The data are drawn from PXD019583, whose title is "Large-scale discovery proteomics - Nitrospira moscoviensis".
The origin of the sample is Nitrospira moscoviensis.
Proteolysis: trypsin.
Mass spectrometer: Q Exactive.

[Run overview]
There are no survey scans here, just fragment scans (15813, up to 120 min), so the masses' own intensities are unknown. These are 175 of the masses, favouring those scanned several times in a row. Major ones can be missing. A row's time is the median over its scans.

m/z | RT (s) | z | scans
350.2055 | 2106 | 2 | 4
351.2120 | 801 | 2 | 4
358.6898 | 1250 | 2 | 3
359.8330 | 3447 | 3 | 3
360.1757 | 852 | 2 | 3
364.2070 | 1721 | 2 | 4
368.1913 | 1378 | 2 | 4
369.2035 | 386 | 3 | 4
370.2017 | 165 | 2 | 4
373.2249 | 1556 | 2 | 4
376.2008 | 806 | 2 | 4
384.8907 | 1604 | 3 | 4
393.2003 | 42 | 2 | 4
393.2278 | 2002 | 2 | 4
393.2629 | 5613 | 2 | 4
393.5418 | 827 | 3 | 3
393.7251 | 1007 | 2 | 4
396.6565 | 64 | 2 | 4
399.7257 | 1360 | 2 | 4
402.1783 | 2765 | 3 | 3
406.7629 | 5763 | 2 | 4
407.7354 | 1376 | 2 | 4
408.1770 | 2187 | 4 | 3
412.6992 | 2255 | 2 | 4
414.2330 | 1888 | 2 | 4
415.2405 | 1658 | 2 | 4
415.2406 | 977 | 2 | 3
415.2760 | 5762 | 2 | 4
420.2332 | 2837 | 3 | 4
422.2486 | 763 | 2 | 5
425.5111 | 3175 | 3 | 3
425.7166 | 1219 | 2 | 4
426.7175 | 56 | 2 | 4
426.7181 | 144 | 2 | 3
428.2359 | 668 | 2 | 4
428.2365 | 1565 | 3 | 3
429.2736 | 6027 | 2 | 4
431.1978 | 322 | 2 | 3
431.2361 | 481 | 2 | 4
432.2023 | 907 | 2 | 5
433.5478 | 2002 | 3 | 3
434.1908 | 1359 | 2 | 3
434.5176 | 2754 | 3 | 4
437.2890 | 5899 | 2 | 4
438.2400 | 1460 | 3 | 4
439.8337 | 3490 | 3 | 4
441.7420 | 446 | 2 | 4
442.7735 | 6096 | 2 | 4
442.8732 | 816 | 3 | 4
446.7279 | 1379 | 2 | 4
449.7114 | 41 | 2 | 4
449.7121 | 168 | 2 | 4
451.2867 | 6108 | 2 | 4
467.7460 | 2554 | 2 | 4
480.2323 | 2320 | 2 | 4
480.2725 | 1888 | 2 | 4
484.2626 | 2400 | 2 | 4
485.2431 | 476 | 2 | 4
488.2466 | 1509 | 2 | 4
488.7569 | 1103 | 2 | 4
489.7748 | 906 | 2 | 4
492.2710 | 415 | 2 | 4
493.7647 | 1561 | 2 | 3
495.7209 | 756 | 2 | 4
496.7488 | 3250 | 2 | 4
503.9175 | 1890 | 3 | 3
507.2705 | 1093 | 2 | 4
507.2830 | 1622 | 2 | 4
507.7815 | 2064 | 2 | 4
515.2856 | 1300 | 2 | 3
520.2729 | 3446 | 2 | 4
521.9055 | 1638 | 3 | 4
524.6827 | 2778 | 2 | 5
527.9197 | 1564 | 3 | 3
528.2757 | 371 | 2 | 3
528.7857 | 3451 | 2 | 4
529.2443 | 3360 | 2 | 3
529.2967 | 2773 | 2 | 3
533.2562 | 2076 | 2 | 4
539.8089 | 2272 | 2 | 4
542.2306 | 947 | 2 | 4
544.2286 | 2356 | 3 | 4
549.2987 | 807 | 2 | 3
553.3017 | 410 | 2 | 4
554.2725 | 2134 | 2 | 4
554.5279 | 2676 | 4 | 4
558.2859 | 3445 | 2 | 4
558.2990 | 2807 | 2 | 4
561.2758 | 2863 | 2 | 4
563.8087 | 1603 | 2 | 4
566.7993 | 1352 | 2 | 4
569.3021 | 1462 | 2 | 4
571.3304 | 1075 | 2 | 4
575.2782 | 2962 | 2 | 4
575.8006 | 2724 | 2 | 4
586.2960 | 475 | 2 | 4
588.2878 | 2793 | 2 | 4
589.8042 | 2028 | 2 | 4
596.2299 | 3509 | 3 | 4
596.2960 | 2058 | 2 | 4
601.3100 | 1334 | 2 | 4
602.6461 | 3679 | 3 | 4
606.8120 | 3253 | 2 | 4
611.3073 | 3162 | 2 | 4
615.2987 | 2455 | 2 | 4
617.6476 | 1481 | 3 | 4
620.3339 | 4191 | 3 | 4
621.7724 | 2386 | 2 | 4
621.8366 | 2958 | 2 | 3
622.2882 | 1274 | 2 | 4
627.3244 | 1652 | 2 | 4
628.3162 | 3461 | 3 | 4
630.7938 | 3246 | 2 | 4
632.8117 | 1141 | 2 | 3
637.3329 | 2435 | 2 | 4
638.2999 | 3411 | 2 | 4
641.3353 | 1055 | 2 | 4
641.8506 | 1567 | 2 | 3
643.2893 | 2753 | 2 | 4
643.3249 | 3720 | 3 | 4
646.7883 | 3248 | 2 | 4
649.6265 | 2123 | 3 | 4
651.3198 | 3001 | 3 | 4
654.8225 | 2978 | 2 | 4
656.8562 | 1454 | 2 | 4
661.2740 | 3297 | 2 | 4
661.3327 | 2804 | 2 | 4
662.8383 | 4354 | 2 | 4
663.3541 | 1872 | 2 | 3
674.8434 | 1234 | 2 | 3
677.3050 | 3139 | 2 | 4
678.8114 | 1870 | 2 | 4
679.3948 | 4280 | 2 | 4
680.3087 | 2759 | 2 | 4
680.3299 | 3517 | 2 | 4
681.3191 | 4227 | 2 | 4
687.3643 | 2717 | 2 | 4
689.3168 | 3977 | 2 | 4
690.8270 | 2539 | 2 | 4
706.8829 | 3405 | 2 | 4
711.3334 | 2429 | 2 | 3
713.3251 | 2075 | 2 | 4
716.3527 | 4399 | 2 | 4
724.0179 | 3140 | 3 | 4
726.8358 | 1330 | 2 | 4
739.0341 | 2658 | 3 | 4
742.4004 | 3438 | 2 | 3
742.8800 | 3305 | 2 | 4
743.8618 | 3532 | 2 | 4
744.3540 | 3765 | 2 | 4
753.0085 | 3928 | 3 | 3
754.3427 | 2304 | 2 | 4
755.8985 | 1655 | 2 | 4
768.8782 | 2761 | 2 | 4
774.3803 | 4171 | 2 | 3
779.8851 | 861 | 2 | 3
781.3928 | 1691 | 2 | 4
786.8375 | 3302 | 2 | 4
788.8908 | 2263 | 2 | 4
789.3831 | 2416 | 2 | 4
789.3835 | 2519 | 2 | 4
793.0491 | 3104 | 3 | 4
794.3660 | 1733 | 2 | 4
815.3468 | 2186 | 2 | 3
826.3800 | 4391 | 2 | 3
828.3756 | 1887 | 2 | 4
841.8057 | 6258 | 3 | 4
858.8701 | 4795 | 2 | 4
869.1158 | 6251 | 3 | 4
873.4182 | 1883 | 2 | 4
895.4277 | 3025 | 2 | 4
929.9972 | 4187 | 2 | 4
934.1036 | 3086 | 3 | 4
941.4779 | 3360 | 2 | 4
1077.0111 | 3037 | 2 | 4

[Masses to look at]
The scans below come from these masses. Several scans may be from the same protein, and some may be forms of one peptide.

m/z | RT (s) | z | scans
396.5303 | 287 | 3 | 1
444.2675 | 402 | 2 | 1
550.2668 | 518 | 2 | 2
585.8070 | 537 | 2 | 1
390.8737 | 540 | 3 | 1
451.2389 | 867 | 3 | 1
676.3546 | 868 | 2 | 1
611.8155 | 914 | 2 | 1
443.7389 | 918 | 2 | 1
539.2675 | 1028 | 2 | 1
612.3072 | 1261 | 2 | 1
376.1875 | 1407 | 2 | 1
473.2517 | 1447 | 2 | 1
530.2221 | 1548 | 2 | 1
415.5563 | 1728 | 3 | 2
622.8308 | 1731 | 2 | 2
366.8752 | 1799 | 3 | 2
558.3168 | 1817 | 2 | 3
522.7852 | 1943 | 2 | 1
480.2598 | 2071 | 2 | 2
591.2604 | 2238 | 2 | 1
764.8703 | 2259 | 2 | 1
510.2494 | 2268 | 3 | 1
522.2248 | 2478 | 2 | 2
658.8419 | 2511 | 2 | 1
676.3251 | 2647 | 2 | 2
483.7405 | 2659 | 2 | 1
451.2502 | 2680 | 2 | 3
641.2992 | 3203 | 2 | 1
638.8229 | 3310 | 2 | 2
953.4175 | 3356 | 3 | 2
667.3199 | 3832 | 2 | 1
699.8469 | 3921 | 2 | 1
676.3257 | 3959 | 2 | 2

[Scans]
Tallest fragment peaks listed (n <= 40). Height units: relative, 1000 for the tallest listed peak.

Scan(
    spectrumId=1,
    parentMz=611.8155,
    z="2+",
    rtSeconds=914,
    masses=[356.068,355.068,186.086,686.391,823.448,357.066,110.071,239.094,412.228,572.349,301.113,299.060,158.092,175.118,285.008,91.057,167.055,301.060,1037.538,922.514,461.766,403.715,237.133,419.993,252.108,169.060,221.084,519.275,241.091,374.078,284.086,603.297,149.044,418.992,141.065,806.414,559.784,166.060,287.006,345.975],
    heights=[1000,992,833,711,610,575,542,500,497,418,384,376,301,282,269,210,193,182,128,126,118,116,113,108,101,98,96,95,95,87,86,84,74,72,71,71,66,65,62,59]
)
Peak assignments: b2 (186.086), y7 (686.391), y8 (823.448), immonium H (110.071), y8 2+ (412.228), y6 (572.349), b3 (301.113), a2 (158.092), y1 (175.118), y10 (1037.538), y9 (922.514), y9 2+ (461.766), y8-NH3 2+ (403.715), internal-VH (237.133), internal-HN (252.108), b2-NH3 (169.060), y10 2+ (519.275), b3-NH3 (284.086), precursor-NH3 2+ (603.297)
Possible peptides:
* NADVHNGGIAVR (prob. 99%)

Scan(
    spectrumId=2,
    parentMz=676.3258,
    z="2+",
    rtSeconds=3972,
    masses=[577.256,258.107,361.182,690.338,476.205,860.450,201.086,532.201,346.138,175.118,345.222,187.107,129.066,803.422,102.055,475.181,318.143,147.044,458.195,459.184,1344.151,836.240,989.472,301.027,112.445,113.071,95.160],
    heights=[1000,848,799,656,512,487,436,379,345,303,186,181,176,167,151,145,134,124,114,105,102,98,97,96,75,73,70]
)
Peak assignments: y5 (577.256), internal-AEG (258.107), y3 (361.182), y6 (690.338), y4 (476.205), y8 (860.450), internal-AE (201.086), b5-NH3 (532.201), b3-NH3 (346.138), y1 (175.118), y7 (803.422), immonium E (102.055), b4-NH3 (475.181), y4-H2O (458.195), y4-NH3 (459.184)
Possible peptides:
* QYAEGLITN(deam)GER (prob. 99%)

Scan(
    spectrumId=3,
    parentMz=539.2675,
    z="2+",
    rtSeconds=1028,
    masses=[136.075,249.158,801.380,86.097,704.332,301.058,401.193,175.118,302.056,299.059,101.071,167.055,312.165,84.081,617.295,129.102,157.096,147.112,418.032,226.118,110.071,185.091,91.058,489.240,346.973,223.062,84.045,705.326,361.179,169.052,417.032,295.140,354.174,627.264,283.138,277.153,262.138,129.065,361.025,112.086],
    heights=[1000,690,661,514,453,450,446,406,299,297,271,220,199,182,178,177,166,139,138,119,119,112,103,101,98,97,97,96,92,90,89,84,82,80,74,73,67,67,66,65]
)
Peak assignments: immonium Y (136.075), a2 (249.158), y7 (801.380), immonium L/I (86.097), y6 (704.332), y7 2+ (401.193), y1 (175.118), immonium Q (101.071), y5 (617.295), internal-PS-CO (157.096), internal-PS (185.091), y4 (489.240), immonium Q-NH3 (84.045), y3 (361.179), internal-PSQQAD (627.264), b2 (277.153), immonium R-NH3 (112.086)
Possible peptides:
* YLPSQQADR (prob. 99%)

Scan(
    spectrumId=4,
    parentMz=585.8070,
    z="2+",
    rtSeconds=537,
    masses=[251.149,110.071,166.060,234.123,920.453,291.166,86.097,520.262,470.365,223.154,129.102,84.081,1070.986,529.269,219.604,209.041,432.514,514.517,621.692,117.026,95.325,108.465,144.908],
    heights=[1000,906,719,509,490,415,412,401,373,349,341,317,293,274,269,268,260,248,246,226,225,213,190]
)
Peak assignments: b2 (251.149), immonium H (110.071), y9 (920.453), y3 (291.166), immonium L/I (86.097), y10-H2O 2+ (520.262), a2 (223.154), y1-H2O (129.102), immonium K-NH3 (84.081), y10 2+ (529.269)
Possible peptides:
* IHTSQAIEGSK (prob. 90%)

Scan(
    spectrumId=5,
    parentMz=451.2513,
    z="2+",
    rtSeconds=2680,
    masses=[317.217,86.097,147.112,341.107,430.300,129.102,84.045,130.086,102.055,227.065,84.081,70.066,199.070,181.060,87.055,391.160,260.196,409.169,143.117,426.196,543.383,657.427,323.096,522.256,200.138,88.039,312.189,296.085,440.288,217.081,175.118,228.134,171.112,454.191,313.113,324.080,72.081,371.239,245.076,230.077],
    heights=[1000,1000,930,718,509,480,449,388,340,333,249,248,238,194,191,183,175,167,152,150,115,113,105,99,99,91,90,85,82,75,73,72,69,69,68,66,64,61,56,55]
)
Peak assignments: y3 (317.217), immonium L/I (86.097), y1 (147.112), b3-H2O (341.107), y4 (430.300), y1-H2O (129.102), immonium E-H2O (84.045), y1-NH3 (130.086), a1 (102.055), b2-H2O (227.065), immonium K-NH3 (84.081), immonium N (87.055), y2 (260.196), internal-LG-CO (143.117), y5 (543.383), y6 (657.427), internal-NL-CO (200.138), immonium D (88.039), a2 (217.081), internal-NL (228.134), internal-LG (171.112), b4-H2O (454.191), b2 (245.076), internal-DN (230.077)
Possible peptides:
* EDNLLGLK (prob. 99%)

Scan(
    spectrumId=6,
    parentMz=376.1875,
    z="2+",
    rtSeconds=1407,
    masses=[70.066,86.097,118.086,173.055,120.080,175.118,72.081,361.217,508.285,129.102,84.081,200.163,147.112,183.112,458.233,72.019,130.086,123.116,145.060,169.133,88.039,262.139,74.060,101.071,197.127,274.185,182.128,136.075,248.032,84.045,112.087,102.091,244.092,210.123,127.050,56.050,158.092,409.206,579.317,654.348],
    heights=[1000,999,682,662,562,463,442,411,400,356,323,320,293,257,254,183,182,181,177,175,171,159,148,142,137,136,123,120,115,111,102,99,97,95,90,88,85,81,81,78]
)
Peak assignments: b2 (173.055), immonium F (120.080), y1 (175.118), immonium V (72.081), y3 (361.217), y4 (508.285), a2 (145.060), a1 (88.039), y2 (274.185), immonium R-NH3 (112.087), b3 (244.092), y1-NH3 (158.092), y5 (579.317)
Possible peptides:
* DGAFSVR (prob. 99%)

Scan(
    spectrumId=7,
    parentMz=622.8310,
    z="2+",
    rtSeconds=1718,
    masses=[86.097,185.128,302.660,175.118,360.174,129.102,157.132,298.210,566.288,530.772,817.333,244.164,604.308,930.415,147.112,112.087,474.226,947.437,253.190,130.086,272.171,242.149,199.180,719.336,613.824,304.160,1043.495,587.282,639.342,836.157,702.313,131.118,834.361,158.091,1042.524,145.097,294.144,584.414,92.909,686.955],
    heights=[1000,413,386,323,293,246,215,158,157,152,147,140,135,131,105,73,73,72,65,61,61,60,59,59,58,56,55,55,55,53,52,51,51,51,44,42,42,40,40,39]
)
Peak assignments: immonium L/I (86.097), b2 (185.128), y5 2+ (302.660), y1 (175.118), y6 2+ (360.174), a2 (157.132), b3 (298.210), y10 2+ (566.288), y9 2+ (530.772), y7-NH3 (817.333), y5 (604.308), y8-NH3 (930.415), immonium R-NH3 (112.087), y8 2+ (474.226), y8 (947.437), y6 (719.336), precursor-H2O 2+ (613.824), y2 (304.160), y9-NH3 (1043.495), y5-NH3 (587.282), y6-NH3 (702.313), y7 (834.361), y1-NH3 (158.091), y9-H2O (1042.524), y5-NH3 2+ (294.144)
Possible peptides:
* IAIIDDSGRER (prob. 99%)

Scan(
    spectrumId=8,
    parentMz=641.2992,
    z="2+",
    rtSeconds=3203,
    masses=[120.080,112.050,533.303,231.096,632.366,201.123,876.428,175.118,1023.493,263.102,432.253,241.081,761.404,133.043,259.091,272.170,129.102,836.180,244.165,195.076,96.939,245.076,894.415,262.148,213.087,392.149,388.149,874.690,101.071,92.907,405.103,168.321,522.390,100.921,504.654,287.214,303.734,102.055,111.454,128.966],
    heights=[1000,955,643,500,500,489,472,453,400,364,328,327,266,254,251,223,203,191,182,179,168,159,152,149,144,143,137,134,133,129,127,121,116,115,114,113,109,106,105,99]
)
Peak assignments: immonium F (120.080), y5 (533.303), a2 (231.096), y6 (632.366), internal-VT (201.123), y8 (876.428), y1 (175.118), y9 (1023.493), internal-FD (263.102), y4 (432.253), b2-H2O (241.081), y7 (761.404), b2 (259.091), internal-DE (245.076), y2 (262.148), b3-H2O (388.149), a1 (102.055)
Possible peptides:
* EEFDEVTGLSR (prob. 99%)

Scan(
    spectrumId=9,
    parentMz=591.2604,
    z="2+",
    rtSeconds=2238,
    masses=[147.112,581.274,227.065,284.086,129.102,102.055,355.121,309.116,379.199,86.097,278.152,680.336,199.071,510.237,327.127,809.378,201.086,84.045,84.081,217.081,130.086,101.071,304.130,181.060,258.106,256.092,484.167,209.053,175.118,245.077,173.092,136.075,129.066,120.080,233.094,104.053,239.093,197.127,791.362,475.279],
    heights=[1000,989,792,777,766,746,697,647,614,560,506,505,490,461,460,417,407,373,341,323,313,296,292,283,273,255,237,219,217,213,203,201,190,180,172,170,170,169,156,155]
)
Peak assignments: y1 (147.112), y5 (581.274), b2-H2O (227.065), b3-H2O (284.086), y1-H2O (129.102), a1 (102.055), b4-H2O (355.121), y3 (379.199), y2 (278.152), y6 (680.336), y4 (510.237), y7 (809.378), internal-AE (201.086), immonium E-H2O (84.045), immonium K-NH3 (84.081), a2 (217.081), y1-NH3 (130.086), internal-GA-CO (101.071), internal-AMT (304.130), internal-GAE (258.106), b5-H2O (484.167), b2 (245.077), internal-AE-CO (173.092), internal-GA (129.066), internal-MT (233.094), immonium M (104.053), y7-H2O (791.362)
Possible peptides:
* EDGAEVAMTMK (prob. 99%)

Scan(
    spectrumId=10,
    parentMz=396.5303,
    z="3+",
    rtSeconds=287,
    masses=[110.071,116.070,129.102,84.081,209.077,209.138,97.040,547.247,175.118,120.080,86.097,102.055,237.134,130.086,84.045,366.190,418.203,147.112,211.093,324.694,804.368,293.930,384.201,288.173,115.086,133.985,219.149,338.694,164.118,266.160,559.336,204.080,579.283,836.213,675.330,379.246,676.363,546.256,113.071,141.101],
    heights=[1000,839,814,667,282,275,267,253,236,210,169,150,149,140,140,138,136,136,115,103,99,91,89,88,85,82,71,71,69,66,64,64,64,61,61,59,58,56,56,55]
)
Peak assignments: immonium H (110.071), immonium K-NH3 (84.081), a2 (209.138), y4 (547.247), y1 (175.118), immonium F (120.080), immonium E (102.055), b2 (237.134), immonium E-H2O (84.045), b3-H2O (366.190), y3 (418.203), b3 (384.201)
Possible peptides:
* HVFEKENER (prob. 99%)

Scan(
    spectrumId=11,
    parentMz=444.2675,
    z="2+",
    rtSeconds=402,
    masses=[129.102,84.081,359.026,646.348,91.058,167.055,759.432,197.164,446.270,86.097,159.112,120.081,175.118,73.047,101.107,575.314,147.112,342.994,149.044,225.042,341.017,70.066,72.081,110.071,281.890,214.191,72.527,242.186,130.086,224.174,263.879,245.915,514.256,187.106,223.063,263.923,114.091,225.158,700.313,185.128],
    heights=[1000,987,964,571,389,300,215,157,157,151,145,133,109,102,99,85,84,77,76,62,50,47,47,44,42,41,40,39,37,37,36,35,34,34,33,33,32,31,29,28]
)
Peak assignments: immonium K-NH3 (84.081), y6 (646.348), y7 (759.432), y4 (446.270), immonium L/I (86.097), y1 (175.118), a1 (101.107), y5 (575.314), a2 (214.191), b2 (242.186), b2-H2O (224.174), b2-NH3 (225.158)
Possible peptides:
* KIAEGTIR (prob. 99%)

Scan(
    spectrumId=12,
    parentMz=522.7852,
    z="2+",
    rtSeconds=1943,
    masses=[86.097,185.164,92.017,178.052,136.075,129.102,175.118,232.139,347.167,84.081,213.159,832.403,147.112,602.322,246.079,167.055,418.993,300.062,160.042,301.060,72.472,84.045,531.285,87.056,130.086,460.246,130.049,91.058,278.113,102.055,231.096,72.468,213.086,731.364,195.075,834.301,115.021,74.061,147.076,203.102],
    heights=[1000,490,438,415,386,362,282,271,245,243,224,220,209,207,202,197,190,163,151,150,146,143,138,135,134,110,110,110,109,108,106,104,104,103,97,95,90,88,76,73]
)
Peak assignments: immonium L/I (86.097), a2 (185.164), y1 (175.118), y2 (232.139), y3 (347.167), b2 (213.159), y8 (832.403), y6 (602.322), immonium E-H2O (84.045), y5 (531.285), y4 (460.246), immonium E (102.055), internal-TE (231.096), internal-TE-H2O (213.086), y7 (731.364), immonium T (74.061), internal-TE-CO (203.102)
Possible peptides:
* VLTEAAIN(deam)GR (prob. 99%)

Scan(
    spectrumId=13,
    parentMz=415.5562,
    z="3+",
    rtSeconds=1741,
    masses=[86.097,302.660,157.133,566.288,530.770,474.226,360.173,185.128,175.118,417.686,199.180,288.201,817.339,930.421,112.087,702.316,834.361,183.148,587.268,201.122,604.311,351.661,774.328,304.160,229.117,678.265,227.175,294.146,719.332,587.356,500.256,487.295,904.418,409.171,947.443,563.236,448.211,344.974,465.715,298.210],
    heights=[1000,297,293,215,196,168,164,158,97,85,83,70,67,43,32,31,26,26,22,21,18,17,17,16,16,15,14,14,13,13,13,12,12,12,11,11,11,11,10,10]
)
Same neutral mass as scan 7, at another charge and at about the same time. The peaks in common include scan 7's y5 2+, y6, y6 2+, y7, y8, y8 2+, y9 2+ and y10 2+.
Peak assignments: immonium L/I (86.097), y5 2+ (302.660), a2 (157.133), y10 2+ (566.288), y9 2+ (530.770), y8 2+ (474.226), y6 2+ (360.173), b2 (185.128), y1 (175.118), y7 2+ (417.686), internal-II-CO (199.180), y7-NH3 (817.339), y8-NH3 (930.421), immonium R-NH3 (112.087), y6-NH3 (702.316), y7 (834.361), internal-ID-CO (201.122), y5 (604.311), y6-NH3 2+ (351.661), y2 (304.160), internal-ID (229.117), internal-II (227.175), y5-NH3 2+ (294.146), y6 (719.332), y4-NH3 (500.256), y7-NH3 2+ (409.171), y8 (947.443), y8-NH3 2+ (465.715), b3 (298.210)
Possible peptides:
* IAIIDDSGRER (prob. 99%)

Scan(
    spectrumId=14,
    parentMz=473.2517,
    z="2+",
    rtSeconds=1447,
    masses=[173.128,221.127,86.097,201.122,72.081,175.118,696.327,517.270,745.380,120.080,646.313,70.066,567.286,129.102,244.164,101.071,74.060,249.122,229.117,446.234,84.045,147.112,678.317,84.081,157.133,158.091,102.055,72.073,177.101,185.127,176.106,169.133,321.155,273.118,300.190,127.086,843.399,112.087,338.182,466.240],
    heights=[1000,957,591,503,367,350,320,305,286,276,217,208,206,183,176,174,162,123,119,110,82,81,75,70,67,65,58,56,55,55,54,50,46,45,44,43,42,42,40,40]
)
Peak assignments: a2 (173.128), immonium L/I (86.097), b2 (201.122), immonium V (72.081), y1 (175.118), y5 (517.270), y7 (745.380), y6 (646.313), internal-VE (229.117), y4 (446.234), immonium E-H2O (84.045), y1-NH3 (158.091), immonium E (102.055), y2-NH3 (273.118), b3 (300.190), immonium R-NH3 (112.087)
Possible peptides:
* SIVEAGVDR (prob. 99%)
Further peaks fit a co-eluting peptide: TFETQYR [z=2] - b2 (249.122), y2 (338.182), y3 (466.240), y4 (567.286), y5 (696.327), y6 (843.399)

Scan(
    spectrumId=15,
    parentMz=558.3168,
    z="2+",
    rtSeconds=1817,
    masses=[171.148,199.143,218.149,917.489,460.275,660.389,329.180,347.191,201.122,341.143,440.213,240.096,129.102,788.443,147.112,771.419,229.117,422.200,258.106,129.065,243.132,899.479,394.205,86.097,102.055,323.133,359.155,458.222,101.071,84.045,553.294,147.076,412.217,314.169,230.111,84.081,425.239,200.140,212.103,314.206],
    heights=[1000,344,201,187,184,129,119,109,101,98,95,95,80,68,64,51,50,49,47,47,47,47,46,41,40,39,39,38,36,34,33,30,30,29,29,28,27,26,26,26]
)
Peak assignments: a2 (171.148), b2 (199.143), y2 (218.149), y8 (917.489), y4 (460.275), y6 (660.389), y3-H2O (329.180), y3 (347.191), y2-NH3 (201.122), internal-EQT-H2O (341.143), internal-EQ-H2O (240.096), y1-H2O (129.102), y7 (788.443), y1 (147.112), y7-NH3 (771.419), internal-VE (229.117), internal-EQ (258.106), internal-LE (243.132), y8-H2O (899.479), immonium L/I (86.097), immonium E (102.055), internal-EQT (359.155), internal-VEQT (458.222), immonium Q (101.071), immonium E-H2O (84.045), internal-LEA (314.169), internal-QT (230.111), immonium K-NH3 (84.081), y2-H2O (200.140), internal-QT-H2O (212.103), internal-TVL (314.206)
Possible peptides:
* VVEQTVLEAK (prob. 99%)

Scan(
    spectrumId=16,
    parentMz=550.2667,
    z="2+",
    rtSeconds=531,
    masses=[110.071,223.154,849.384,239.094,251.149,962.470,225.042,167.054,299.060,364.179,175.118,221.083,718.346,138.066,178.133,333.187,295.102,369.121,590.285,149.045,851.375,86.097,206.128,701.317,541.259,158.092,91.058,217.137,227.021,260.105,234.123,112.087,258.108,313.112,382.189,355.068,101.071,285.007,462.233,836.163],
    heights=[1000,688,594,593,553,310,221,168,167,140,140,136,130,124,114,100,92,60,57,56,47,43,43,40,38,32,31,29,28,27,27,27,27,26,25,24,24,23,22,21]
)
Peak assignments: immonium H (110.071), a2 (223.154), y7 (849.384), b2 (251.149), y8 (962.470), b3-H2O (364.179), y1 (175.118), y6 (718.346), y3 (333.187), y5 (590.285), immonium L/I (86.097), y6-NH3 (701.317), precursor-H2O 2+ (541.259), y1-NH3 (158.092), internal-MQ (260.105), immonium R-NH3 (112.087), internal-QE (258.108), b3 (382.189), immonium Q (101.071), y4 (462.233)
Possible peptides:
* HLMQQESAR (prob. 99%)

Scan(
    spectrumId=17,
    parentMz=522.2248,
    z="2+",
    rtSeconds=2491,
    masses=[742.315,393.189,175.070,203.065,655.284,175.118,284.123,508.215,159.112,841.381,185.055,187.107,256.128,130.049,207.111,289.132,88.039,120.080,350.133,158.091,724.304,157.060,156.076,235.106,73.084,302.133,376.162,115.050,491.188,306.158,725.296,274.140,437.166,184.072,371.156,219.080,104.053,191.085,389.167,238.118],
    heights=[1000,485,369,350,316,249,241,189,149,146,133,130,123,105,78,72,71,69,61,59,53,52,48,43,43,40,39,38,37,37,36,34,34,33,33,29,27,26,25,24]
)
Peak assignments: y6 (742.315), y3 (393.189), a2 (175.070), b2 (203.065), y5 (655.284), y1 (175.118), b3-H2O (284.123), y4 (508.215), internal-SV-CO (159.112), y7 (841.381), b2-H2O (185.055), internal-SV (187.107), internal-SF-CO (207.111), y2-NH3 (289.132), a1 (88.039), immonium F (120.080), internal-SFD (350.133), y1-NH3 (158.091), y6-H2O (724.304), internal-SF (235.106), b3 (302.133), y3-NH3 (376.162), y4-NH3 (491.188), y2 (306.158), y6-NH3 (725.296), a3 (274.140), internal-SFDS (437.166), b4-H2O (371.156), internal-SM (219.080), immonium M (104.053), internal-SM-CO (191.085), b4 (389.167)
Possible peptides:
* DSVSFDSMR (prob. 99%)

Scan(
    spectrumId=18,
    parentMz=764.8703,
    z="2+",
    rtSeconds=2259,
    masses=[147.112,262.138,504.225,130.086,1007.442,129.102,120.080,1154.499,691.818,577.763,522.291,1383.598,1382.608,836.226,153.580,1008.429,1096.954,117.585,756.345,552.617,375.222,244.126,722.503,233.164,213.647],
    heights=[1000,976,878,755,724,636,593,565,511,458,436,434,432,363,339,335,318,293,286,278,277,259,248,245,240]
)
Peak assignments: y1 (147.112), y2 (262.138), b9 2+ (504.225), y1-NH3 (130.086), b9 (1007.442), y1-H2O (129.102), immonium F (120.080), b12 2+ (691.818), b10 2+ (577.763), y4 (522.291), y3 (375.222), y2-H2O (244.126)
Possible peptides:
* (pyro)-QTGHRDTVEFLDK (prob. 90%)

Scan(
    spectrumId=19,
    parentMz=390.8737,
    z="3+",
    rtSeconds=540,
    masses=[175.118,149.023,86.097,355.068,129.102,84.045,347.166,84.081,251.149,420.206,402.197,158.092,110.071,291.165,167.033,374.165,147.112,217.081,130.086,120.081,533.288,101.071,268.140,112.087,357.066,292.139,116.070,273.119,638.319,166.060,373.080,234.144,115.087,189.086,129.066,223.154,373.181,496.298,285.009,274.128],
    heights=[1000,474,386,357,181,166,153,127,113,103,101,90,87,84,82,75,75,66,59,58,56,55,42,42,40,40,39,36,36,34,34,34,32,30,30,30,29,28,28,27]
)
Peak assignments: immonium L/I (86.097), y1-H2O (129.102), immonium E-H2O (84.045), immonium K-NH3 (84.081), b2 (251.149), y4 (420.206), y4-H2O (402.197), immonium H (110.071), y3 (291.165), y1 (147.112), y1-NH3 (130.086), y5 (533.288), immonium Q (101.071), b6 (638.319), y2 (234.144), a2 (223.154)
Possible peptides:
* IHTSQAIEGSK (prob. 99%)

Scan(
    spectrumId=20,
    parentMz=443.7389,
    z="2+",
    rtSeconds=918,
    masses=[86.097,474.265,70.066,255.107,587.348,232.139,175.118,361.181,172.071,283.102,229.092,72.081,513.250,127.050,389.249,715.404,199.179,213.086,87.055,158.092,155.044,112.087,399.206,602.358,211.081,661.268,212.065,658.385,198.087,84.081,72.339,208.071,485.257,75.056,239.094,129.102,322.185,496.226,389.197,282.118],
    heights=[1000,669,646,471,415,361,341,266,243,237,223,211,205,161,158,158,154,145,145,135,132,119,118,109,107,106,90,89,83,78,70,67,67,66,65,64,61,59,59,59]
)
Peak assignments: immonium L/I (86.097), y4 (474.265), y5 (587.348), y2 (232.139), y1 (175.118), y3 (361.181), b2 (172.071), b4-NH3 (283.102), b3 (229.092), y7 (715.404), immonium N (87.055), y1-NH3 (158.092), b2-NH3 (155.044), immonium R-NH3 (112.087), b3-H2O (211.081), b3-NH3 (212.065), y6 (658.385), b4-H2O (282.118)
Possible peptides:
* GNGAIIEGR (prob. 99%)
Further peaks fit a co-eluting peptide: RQNNPDNVTLR [z=3] - y3 (389.249), b3 (399.206), b4 (513.250), y5 (602.358)

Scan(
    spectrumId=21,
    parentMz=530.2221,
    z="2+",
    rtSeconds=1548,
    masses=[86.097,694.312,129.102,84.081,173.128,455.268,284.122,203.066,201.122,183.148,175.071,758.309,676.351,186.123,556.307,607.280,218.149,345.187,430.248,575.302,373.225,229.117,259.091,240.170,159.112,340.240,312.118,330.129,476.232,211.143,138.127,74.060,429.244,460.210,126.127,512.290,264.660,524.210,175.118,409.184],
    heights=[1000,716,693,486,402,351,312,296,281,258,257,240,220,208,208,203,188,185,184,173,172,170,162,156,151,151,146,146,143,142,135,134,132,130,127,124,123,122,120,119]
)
Compared with scan 17, the neutral mass is about 15.99 Da heavier. Recurring here: that scan's b2 and y1. Shifted by that mass: that scan's y3 to 409.184, y4 to 524.210, y6 to 758.309.
Peak assignments: y6-CH4SO (694.312), b3-H2O (284.122), b2 (203.066), a2 (175.071), y6 (758.309), y5-CH4SO (607.280), y3-CH4SO (345.187), y4-CH4SO (460.210), y4 (524.210), y1 (175.118), y3 (409.184)
Possible peptides:
* DSVSFDSM(ox)R (prob. 99%)

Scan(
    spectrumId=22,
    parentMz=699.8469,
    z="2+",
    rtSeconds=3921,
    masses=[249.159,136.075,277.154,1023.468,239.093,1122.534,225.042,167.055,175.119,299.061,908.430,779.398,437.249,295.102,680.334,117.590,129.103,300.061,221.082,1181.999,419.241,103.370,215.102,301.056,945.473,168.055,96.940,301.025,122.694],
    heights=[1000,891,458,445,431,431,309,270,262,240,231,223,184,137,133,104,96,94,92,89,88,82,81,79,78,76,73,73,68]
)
Peak assignments: a2 (249.159), immonium Y (136.075), b2 (277.154), y8 (1023.468), y9 (1122.534), y1 (175.119), y7 (908.430), y6 (779.398), y3 (437.249), y5 (680.334), internal-VD (215.102)
Possible peptides:
* YLVDEVQDVYR (prob. 99%)

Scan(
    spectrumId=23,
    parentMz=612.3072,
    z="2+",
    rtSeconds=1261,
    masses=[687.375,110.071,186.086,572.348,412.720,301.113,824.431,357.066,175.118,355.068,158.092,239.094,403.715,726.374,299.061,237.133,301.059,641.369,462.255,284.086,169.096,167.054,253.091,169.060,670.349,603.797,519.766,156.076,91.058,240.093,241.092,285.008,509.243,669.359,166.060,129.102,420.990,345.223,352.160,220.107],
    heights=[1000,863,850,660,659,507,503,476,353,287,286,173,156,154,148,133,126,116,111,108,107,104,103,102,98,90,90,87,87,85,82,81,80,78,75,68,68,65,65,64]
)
Against scan 1, the neutral mass is about 0.98 Da heavier. Recurring here: scan 1's b2, b3, y1 and y6. Shifted by that mass, divided by the ion's charge: that scan's y7 to 687.375, y8 to 824.431, y8 2+ to 412.720, y9 2+ to 462.255, y10 2+ to 519.766.
Peak assignments: y7 (687.375), immonium H (110.071), b2 (186.086), y6 (572.348), y8 2+ (412.720), b3 (301.113), y8 (824.431), y1 (175.118), a2 (158.092), internal-VH (237.133), y9 2+ (462.255), b3-NH3 (284.086), internal-HN(deam) (253.091), b2-NH3 (169.060), y7-NH3 (670.349), precursor-NH3 2+ (603.797), y10 2+ (519.766), y3 (345.223), internal-DVH (352.160)
Possible peptides:
* NADVHN(deam)GGIAVR (prob. 99%)

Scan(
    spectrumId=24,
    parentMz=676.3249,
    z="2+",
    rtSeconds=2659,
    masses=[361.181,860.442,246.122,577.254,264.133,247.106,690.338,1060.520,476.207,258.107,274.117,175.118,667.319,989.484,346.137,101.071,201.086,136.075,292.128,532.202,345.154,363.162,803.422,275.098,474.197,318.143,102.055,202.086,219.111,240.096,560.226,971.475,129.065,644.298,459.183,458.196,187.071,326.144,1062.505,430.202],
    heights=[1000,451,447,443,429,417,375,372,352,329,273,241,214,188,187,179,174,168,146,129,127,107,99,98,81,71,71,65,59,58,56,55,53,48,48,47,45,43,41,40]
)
Same precursor as scan 2, but 22 min earlier. Shared peaks include that scan's y1, y3, y4, y5, y6, y7 and y8.
Peak assignments: y3 (361.181), y8 (860.442), y5 (577.254), a2 (264.133), y6 (690.338), y10 (1060.520), y4 (476.207), internal-AEG (258.107), b2-H2O (274.117), y1 (175.118), precursor-H2O 2+ (667.319), y9 (989.484), b3-NH3 (346.137), a1 (101.071), internal-AE (201.086), immonium Y (136.075), b2 (292.128), b5-NH3 (532.202), b3-H2O (345.154), b3 (363.162), y7 (803.422), b2-NH3 (275.098), b4-H2O (474.197), immonium E (102.055), internal-AEG-H2O (240.096), y5-NH3 (560.226), y9-H2O (971.475), b6-H2O (644.298), y4-NH3 (459.183), y4-H2O (458.196), internal-EG (187.071)
Possible peptides:
* QYAEGLITN(deam)GER (prob. 98%)

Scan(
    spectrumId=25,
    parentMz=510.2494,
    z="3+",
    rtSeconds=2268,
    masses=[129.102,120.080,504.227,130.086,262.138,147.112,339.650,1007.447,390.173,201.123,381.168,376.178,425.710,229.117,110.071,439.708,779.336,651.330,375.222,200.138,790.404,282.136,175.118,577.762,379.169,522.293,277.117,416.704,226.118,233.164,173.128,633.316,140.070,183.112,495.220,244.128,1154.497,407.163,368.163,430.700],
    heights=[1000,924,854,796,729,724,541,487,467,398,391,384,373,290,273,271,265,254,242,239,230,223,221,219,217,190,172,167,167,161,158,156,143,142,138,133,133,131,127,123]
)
Same neutral mass as scan 18, in a different charge state and at about the same time. Shared peaks include scan 18's b9, b9 2+, b10 2+, y1, y2, y3 and y4.
Peak assignments: y1-H2O (129.102), immonium F (120.080), b9 2+ (504.227), y1-NH3 (130.086), y2 (262.138), y1 (147.112), b6 2+ (339.650), b9 (1007.447), b7 2+ (390.173), internal-TV (201.123), b7-H2O 2+ (381.168), internal-VE (229.117), immonium H (110.071), b8 2+ (439.708), b7 (779.336), y5 (651.330), y3 (375.222), b5 2+ (282.136), b10 2+ (577.762), a4 (379.169), y4 (522.293), internal-EF (277.117), internal-TV-CO (173.128), y5-H2O (633.316), internal-TV-H2O (183.112), b9-H2O 2+ (495.220), y2-H2O (244.128), b4 (407.163), b8-H2O 2+ (430.700)
Possible peptides:
* (pyro)-QTGHRDTVEFLDK (prob. 99%)

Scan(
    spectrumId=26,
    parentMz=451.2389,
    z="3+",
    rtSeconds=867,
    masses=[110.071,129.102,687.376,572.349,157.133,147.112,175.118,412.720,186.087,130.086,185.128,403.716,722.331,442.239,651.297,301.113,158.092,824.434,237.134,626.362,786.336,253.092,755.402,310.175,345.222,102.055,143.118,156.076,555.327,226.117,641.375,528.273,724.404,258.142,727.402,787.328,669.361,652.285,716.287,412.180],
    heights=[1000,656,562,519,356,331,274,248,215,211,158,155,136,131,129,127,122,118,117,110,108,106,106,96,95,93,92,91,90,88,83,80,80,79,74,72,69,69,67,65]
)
Against scan 23, this peptide measures about 128.10 Da heavier. Recurring here: that scan's y1, y3, y6, y7, y8 and y8 2+.
Peak assignments: immonium H (110.071), y7 (687.376), y6 (572.349), internal-IA-CO (157.133), y1 (175.118), y8 2+ (412.720), internal-NA (186.087), internal-IA (185.128), internal-NAD (301.113), y1-NH3 (158.092), y8 (824.434), internal-VH (237.134), internal-HN(deam) (253.092), y3 (345.222), y6-NH3 (555.327), b2-NH3 (226.117), b5 (528.273), b4-NH3 (412.180)
Possible peptides:
* KNADVHN(deam)GGIAVR (prob. 90%)

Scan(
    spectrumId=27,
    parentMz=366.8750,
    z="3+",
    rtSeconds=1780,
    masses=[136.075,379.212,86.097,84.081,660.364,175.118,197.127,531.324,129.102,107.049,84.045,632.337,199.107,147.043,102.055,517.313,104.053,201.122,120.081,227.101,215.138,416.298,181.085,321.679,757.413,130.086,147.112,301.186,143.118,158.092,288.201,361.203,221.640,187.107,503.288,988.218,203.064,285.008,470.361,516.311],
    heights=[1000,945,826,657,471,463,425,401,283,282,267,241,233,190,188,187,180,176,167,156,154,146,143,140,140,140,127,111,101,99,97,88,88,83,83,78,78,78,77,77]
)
Peak assignments: y6 2+ (379.212), immonium L/I (86.097), immonium K-NH3 (84.081), y5 (660.364), y1 (175.118), internal-VP (197.127), y4 (531.324), immonium E-H2O (84.045), internal-PE-CO (199.107), a1 (102.055), internal-PE (227.101), a2 (215.138), y3 (416.298), y5-H2O 2+ (321.679), y6 (757.413), y1-NH3 (158.092), y2 (288.201), precursor-NH3 3+ (361.203)
Possible peptides:
* ELVPEDKLR (prob. 99%)

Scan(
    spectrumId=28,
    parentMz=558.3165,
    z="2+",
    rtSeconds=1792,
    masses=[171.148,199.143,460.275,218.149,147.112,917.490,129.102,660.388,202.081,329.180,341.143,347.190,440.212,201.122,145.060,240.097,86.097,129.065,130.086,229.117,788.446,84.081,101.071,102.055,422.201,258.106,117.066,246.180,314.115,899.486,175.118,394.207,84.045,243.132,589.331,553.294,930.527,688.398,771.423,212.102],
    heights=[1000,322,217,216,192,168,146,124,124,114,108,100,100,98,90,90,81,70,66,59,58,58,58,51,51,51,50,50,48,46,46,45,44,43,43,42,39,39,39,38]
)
Same precursor as scan 15 and at about the same time. Shared peaks include scan 15's b2, y1, y2, y3, y4, y6, y7 and y8.
Peak assignments: a2 (171.148), b2 (199.143), y4 (460.275), y2 (218.149), y1 (147.112), y8 (917.490), y1-H2O (129.102), y6 (660.388), y3-H2O (329.180), y3 (347.190), y2-NH3 (201.122), internal-EQ-H2O (240.097), immonium L/I (86.097), y1-NH3 (130.086), internal-VE (229.117), y7 (788.446), immonium K-NH3 (84.081), immonium Q (101.071), immonium E (102.055), internal-EQ (258.106), y8-H2O (899.486), immonium E-H2O (84.045), internal-LE (243.132), y7-NH3 (771.423)
Possible peptides:
* VVEQTVLEAK (prob. 99%)

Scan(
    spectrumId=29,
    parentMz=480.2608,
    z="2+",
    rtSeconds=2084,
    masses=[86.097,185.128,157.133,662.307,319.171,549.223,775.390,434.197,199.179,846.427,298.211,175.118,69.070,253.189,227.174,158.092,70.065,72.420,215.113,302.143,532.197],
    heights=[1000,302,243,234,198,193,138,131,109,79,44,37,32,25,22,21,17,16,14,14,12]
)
Relative to scan 13, this peptide measures about 285.14 Da lighter. The peaks in common include scan 13's b2, b3 and y1. Moved by the same mass: that scan's y5 to 319.171 (y3 here), y6 to 434.197 (y4 here), y7 to 549.223 (y5 here), y8 to 662.307 (y6 here).
Peak assignments: immonium L/I (86.097), b2 (185.128), a2 (157.133), y6 (662.307), y3 (319.171), y5 (549.223), y7 (775.390), y4 (434.197), internal-II-CO (199.179), y8 (846.427), b3 (298.211), y1 (175.118), internal-II (227.174), y1-NH3 (158.092), y2-NH3 (215.113), y3-NH3 (302.143), y5-NH3 (532.197)
Possible peptides:
* IAIIDDSGR (prob. 99%)

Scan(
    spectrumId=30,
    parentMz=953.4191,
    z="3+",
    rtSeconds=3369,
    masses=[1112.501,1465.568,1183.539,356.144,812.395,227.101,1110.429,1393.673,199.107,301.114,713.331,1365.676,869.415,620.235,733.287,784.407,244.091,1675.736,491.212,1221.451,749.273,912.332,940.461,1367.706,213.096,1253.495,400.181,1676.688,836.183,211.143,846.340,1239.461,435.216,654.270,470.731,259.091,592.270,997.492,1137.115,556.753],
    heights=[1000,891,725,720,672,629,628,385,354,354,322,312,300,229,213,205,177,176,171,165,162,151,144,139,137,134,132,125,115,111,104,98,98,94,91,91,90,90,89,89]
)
Peak assignments: b13 (1112.501), y12 (1465.568), b14 (1183.539), internal-PEE (356.144), b9 (812.395), internal-PE (227.101), y9 (1110.429), b16 (1393.673), internal-PT (199.107), internal-EGGG (301.114), b8 (713.331), a16 (1365.676), b10 (869.415), y5 (620.235), y12 2+ (733.287), a9 (784.407), internal-EGG (244.091), internal-EPTY (491.212), y10-H2O (1221.451), y6 (749.273), y7 (912.332), b11 (940.461), y2 (213.096), internal-PI (211.143), y10 (1239.461), b10 2+ (435.216), internal-PTYEY (654.270), b11 2+ (470.731), internal-EE (259.091), b14 2+ (592.270), b12 (997.492), b13 2+ (556.753)
Possible peptides:
* RQEGGGGAVGAGDAPIPEEPTYEYEDHG (prob. 99%)

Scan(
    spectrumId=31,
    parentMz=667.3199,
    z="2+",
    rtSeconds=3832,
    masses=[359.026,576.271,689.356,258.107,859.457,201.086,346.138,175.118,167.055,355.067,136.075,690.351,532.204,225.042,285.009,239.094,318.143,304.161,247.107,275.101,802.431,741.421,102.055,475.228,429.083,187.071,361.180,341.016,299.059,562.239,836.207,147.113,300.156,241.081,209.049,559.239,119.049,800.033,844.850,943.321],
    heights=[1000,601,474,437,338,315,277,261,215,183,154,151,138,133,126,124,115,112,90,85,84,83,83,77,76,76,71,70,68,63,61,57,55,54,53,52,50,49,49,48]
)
Peak assignments: y5 (576.271), y6 (689.356), internal-AEG (258.107), y8 (859.457), internal-AE (201.086), b3 (346.138), y1 (175.118), immonium Y (136.075), b5 (532.204), a3 (318.143), y2 (304.161), a2 (247.107), b2 (275.101), y7 (802.431), immonium E (102.055), y4 (475.228), internal-EG (187.071), y3 (361.180), internal-EGL (300.156), y5-NH3 (559.239)
Possible peptides:
* (pyro)-QYAEGLITNGER (prob. 99%)

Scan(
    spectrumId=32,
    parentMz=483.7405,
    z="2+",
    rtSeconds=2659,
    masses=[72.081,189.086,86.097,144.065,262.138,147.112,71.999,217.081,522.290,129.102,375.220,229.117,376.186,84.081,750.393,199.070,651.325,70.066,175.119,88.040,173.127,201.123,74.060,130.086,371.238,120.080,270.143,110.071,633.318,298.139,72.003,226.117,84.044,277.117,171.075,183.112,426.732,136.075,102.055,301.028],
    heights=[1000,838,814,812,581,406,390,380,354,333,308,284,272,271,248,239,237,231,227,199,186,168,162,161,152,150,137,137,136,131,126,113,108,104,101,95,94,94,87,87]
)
Relative to scan 18, this peptide measures about 562.26 Da lighter. Recurring here: that scan's y1, y2, y3 and y4.
Peak assignments: immonium V (72.081), a2 (189.086), immonium L/I (86.097), y2 (262.138), y1 (147.112), b2 (217.081), y4 (522.290), y1-H2O (129.102), y3 (375.220), internal-VE (229.117), internal-VEF (376.186), immonium K-NH3 (84.081), y6 (750.393), b2-H2O (199.070), y5 (651.325), a1 (88.040), internal-TV-CO (173.127), internal-TV (201.123), immonium T (74.060), y1-NH3 (130.086), immonium F (120.080), y5-H2O (633.318), b3-H2O (298.139), immonium E-H2O (84.044), internal-EF (277.117), internal-TV-H2O (183.112), immonium E (102.055)
Possible peptides:
* DTVEFLDK (prob. 99%)

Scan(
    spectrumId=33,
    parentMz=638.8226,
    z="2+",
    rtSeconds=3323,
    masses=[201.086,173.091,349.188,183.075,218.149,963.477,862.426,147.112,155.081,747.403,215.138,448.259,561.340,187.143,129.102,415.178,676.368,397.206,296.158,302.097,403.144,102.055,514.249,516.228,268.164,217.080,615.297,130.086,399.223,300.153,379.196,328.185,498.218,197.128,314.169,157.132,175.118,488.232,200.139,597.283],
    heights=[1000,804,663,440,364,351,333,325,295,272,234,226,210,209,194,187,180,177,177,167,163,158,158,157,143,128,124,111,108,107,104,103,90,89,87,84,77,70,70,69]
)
Peak assignments: b2 (201.086), a2 (173.091), y3 (349.188), b2-H2O (183.075), y2 (218.149), y9 (963.477), y8 (862.426), y1 (147.112), y7 (747.403), internal-LT (215.138), y4 (448.259), y5 (561.340), internal-LT-CO (187.143), y1-H2O (129.102), internal-DADL (415.178), y6 (676.368), b4-H2O (397.206), b3-H2O (296.158), internal-DAD (302.097), internal-TDAD (403.144), a1 (102.055), internal-TD (217.080), y1-NH3 (130.086), internal-ADLV (399.223), internal-ADL (300.153), internal-DLV (328.185), internal-LT-H2O (197.128), b3 (314.169), y2-H2O (200.139)
Possible peptides:
* EALTDADLVMAK (prob. 99%)

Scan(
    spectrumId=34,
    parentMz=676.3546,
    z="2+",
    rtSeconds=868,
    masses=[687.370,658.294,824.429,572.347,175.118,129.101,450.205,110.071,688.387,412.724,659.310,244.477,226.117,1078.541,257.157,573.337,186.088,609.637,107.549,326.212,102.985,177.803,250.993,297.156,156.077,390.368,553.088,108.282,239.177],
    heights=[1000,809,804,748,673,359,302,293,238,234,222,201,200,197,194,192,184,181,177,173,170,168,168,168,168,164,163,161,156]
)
The same neutral mass as scan 26, at another charge and at about the same time. The peaks in common include scan 26's y1, y6, y7, y8 and y8 2+.
Peak assignments: y7 (687.370), y8 (824.429), y6 (572.347), y1 (175.118), immonium H (110.071), y8 2+ (412.724), b2-NH3 (226.117), b11 (1078.541), y2-NH3 (257.157), internal-NA (186.088), b3-NH3 (297.156)
Possible peptides:
* KNADVHN(deam)GGIAVR (prob. 85%)
* something unlisted (prob. 15%)

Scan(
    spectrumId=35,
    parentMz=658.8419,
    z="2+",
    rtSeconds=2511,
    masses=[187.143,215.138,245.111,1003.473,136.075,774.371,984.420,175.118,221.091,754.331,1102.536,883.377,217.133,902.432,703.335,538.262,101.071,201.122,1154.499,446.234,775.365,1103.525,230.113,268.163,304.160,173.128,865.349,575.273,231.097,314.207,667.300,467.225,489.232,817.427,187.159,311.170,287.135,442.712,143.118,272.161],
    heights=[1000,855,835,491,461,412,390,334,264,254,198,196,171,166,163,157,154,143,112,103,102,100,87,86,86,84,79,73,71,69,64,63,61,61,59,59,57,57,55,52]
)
Peak assignments: a2 (187.143), b2 (215.138), y9 (1003.473), y7 (774.371), y1 (175.118), y10 (1102.536), y8 (902.432), y6 (703.335), immonium Q (101.071), internal-VT (201.122), y4 (446.234), internal-TQ (230.113), y2 (304.160), internal-VT-CO (173.128), y5 (575.273), b3 (314.207), y2-NH3 (287.135), y8-H2O 2+ (442.712)
Possible peptides:
* TLVTQAQEAAER (prob. 99%)
Further peaks fit a co-eluting peptide: YGLTESEAYER [z=2] - b2 (221.091), y3 (467.225), y4 (538.262), y5 (667.300), y6 (754.331), y7 (883.377), y8 (984.420)

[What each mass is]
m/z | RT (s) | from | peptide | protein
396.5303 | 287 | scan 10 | HVFEKENER | rpoC
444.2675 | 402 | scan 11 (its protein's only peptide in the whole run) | KIAEGTIR | nudF (rests on one peptide)
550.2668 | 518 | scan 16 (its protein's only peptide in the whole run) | HLMQQESAR | crtB (rests on one peptide)
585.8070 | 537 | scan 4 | IHTSQAIEGSK | Small metal-binding protein (A0A0K2G6L8)
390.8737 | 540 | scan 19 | IHTSQAIEGSK | Small metal-binding protein (A0A0K2G6L8)
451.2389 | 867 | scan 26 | KNADVHN(deam)GGIAVR | rpoC
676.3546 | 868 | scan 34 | KNADVHN(deam)GGIAVR | rpoC
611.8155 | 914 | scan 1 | NADVHNGGIAVR | rpoC
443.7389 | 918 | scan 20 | GNGAIIEGR | ssb
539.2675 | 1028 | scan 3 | YLPSQQADR | fabF
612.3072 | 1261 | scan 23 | NADVHN(deam)GGIAVR | rpoC
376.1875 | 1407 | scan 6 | DGAFSVR | HEAT repeat domain-containing protein (A0A0K2GGG0)
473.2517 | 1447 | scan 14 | SIVEAGVDR | rpoC
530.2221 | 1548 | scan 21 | DSVSFDSM(ox)R | rpoC
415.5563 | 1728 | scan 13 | IAIIDDSGRER | rpoC
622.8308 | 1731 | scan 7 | IAIIDDSGRER | rpoC
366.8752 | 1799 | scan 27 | ELVPEDKLR | rpoC
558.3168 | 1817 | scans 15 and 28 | VVEQTVLEAK | rpoC
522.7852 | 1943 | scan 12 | VLTEAAIN(deam)GR | rpoC
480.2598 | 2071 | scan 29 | IAIIDDSGR | rpoC
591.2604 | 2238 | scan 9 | EDGAEVAMTMK | fabF
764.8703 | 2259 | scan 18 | (pyro)-QTGHRDTVEFLDK | rpoC
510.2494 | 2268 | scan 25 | (pyro)-QTGHRDTVEFLDK | rpoC
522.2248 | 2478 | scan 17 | DSVSFDSMR | rpoC
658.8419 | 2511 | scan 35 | TLVTQAQEAAER | Small metal-binding protein (A0A0K2G6L8)
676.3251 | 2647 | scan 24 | QYAEGLITN(deam)GER | rpoC
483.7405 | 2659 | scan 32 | DTVEFLDK | rpoC
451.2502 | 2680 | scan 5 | EDNLLGLK | rpoC
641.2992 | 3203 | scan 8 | EEFDEVTGLSR | rpoC
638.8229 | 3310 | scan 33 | EALTDADLVMAK | fabF
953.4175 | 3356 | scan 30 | RQEGGGGAVGAGDAPIPEEPTYEYEDHG | ssb
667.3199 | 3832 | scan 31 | (pyro)-QYAEGLITNGER | rpoC
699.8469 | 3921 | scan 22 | YLVDEVQDVYR | rpoC
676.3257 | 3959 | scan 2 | QYAEGLITN(deam)GER | rpoC

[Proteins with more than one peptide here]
- Scans 1, 2, 5, 7, 8, 10, 12, 13, 14, 15, 17, 18, 21, 22, 23, 24, 25, 26, 27, 28, 29, 31, 32 and 34: 16 peptides of DNA-directed RNA polymerase subunit beta' (rpoC, A0A0K2G9J9). These scans cover residues 13-21, 158-166, 599-611, 655-666, 853-861, 926-935, 949-961, 976-986, 1042-1052, 1221-1231, 1272-1280 and 1320-1337 of its 1395 residues.
- Scans 3, 9 and 33: 3 peptides of 3-oxoacyl-[acyl-carrier-protein] synthase 2 (fabF, A0A0K2GCE9). These scans cover residues 64-72, 86-97 and 279-289 of its 418 residues.
- Scans 4, 19 and 35: 2 peptides of Small metal-binding protein (NITMOv2_0135, A0A0K2G6L8). These scans cover residues 82-93 and 108-118 of its 122 residues.
- Scans 20 and 30: 2 peptides of Single-stranded DNA-binding protein (ssb, A0A0K2G806). These scans cover residues 71-79 and 109-136 of its 136 residues.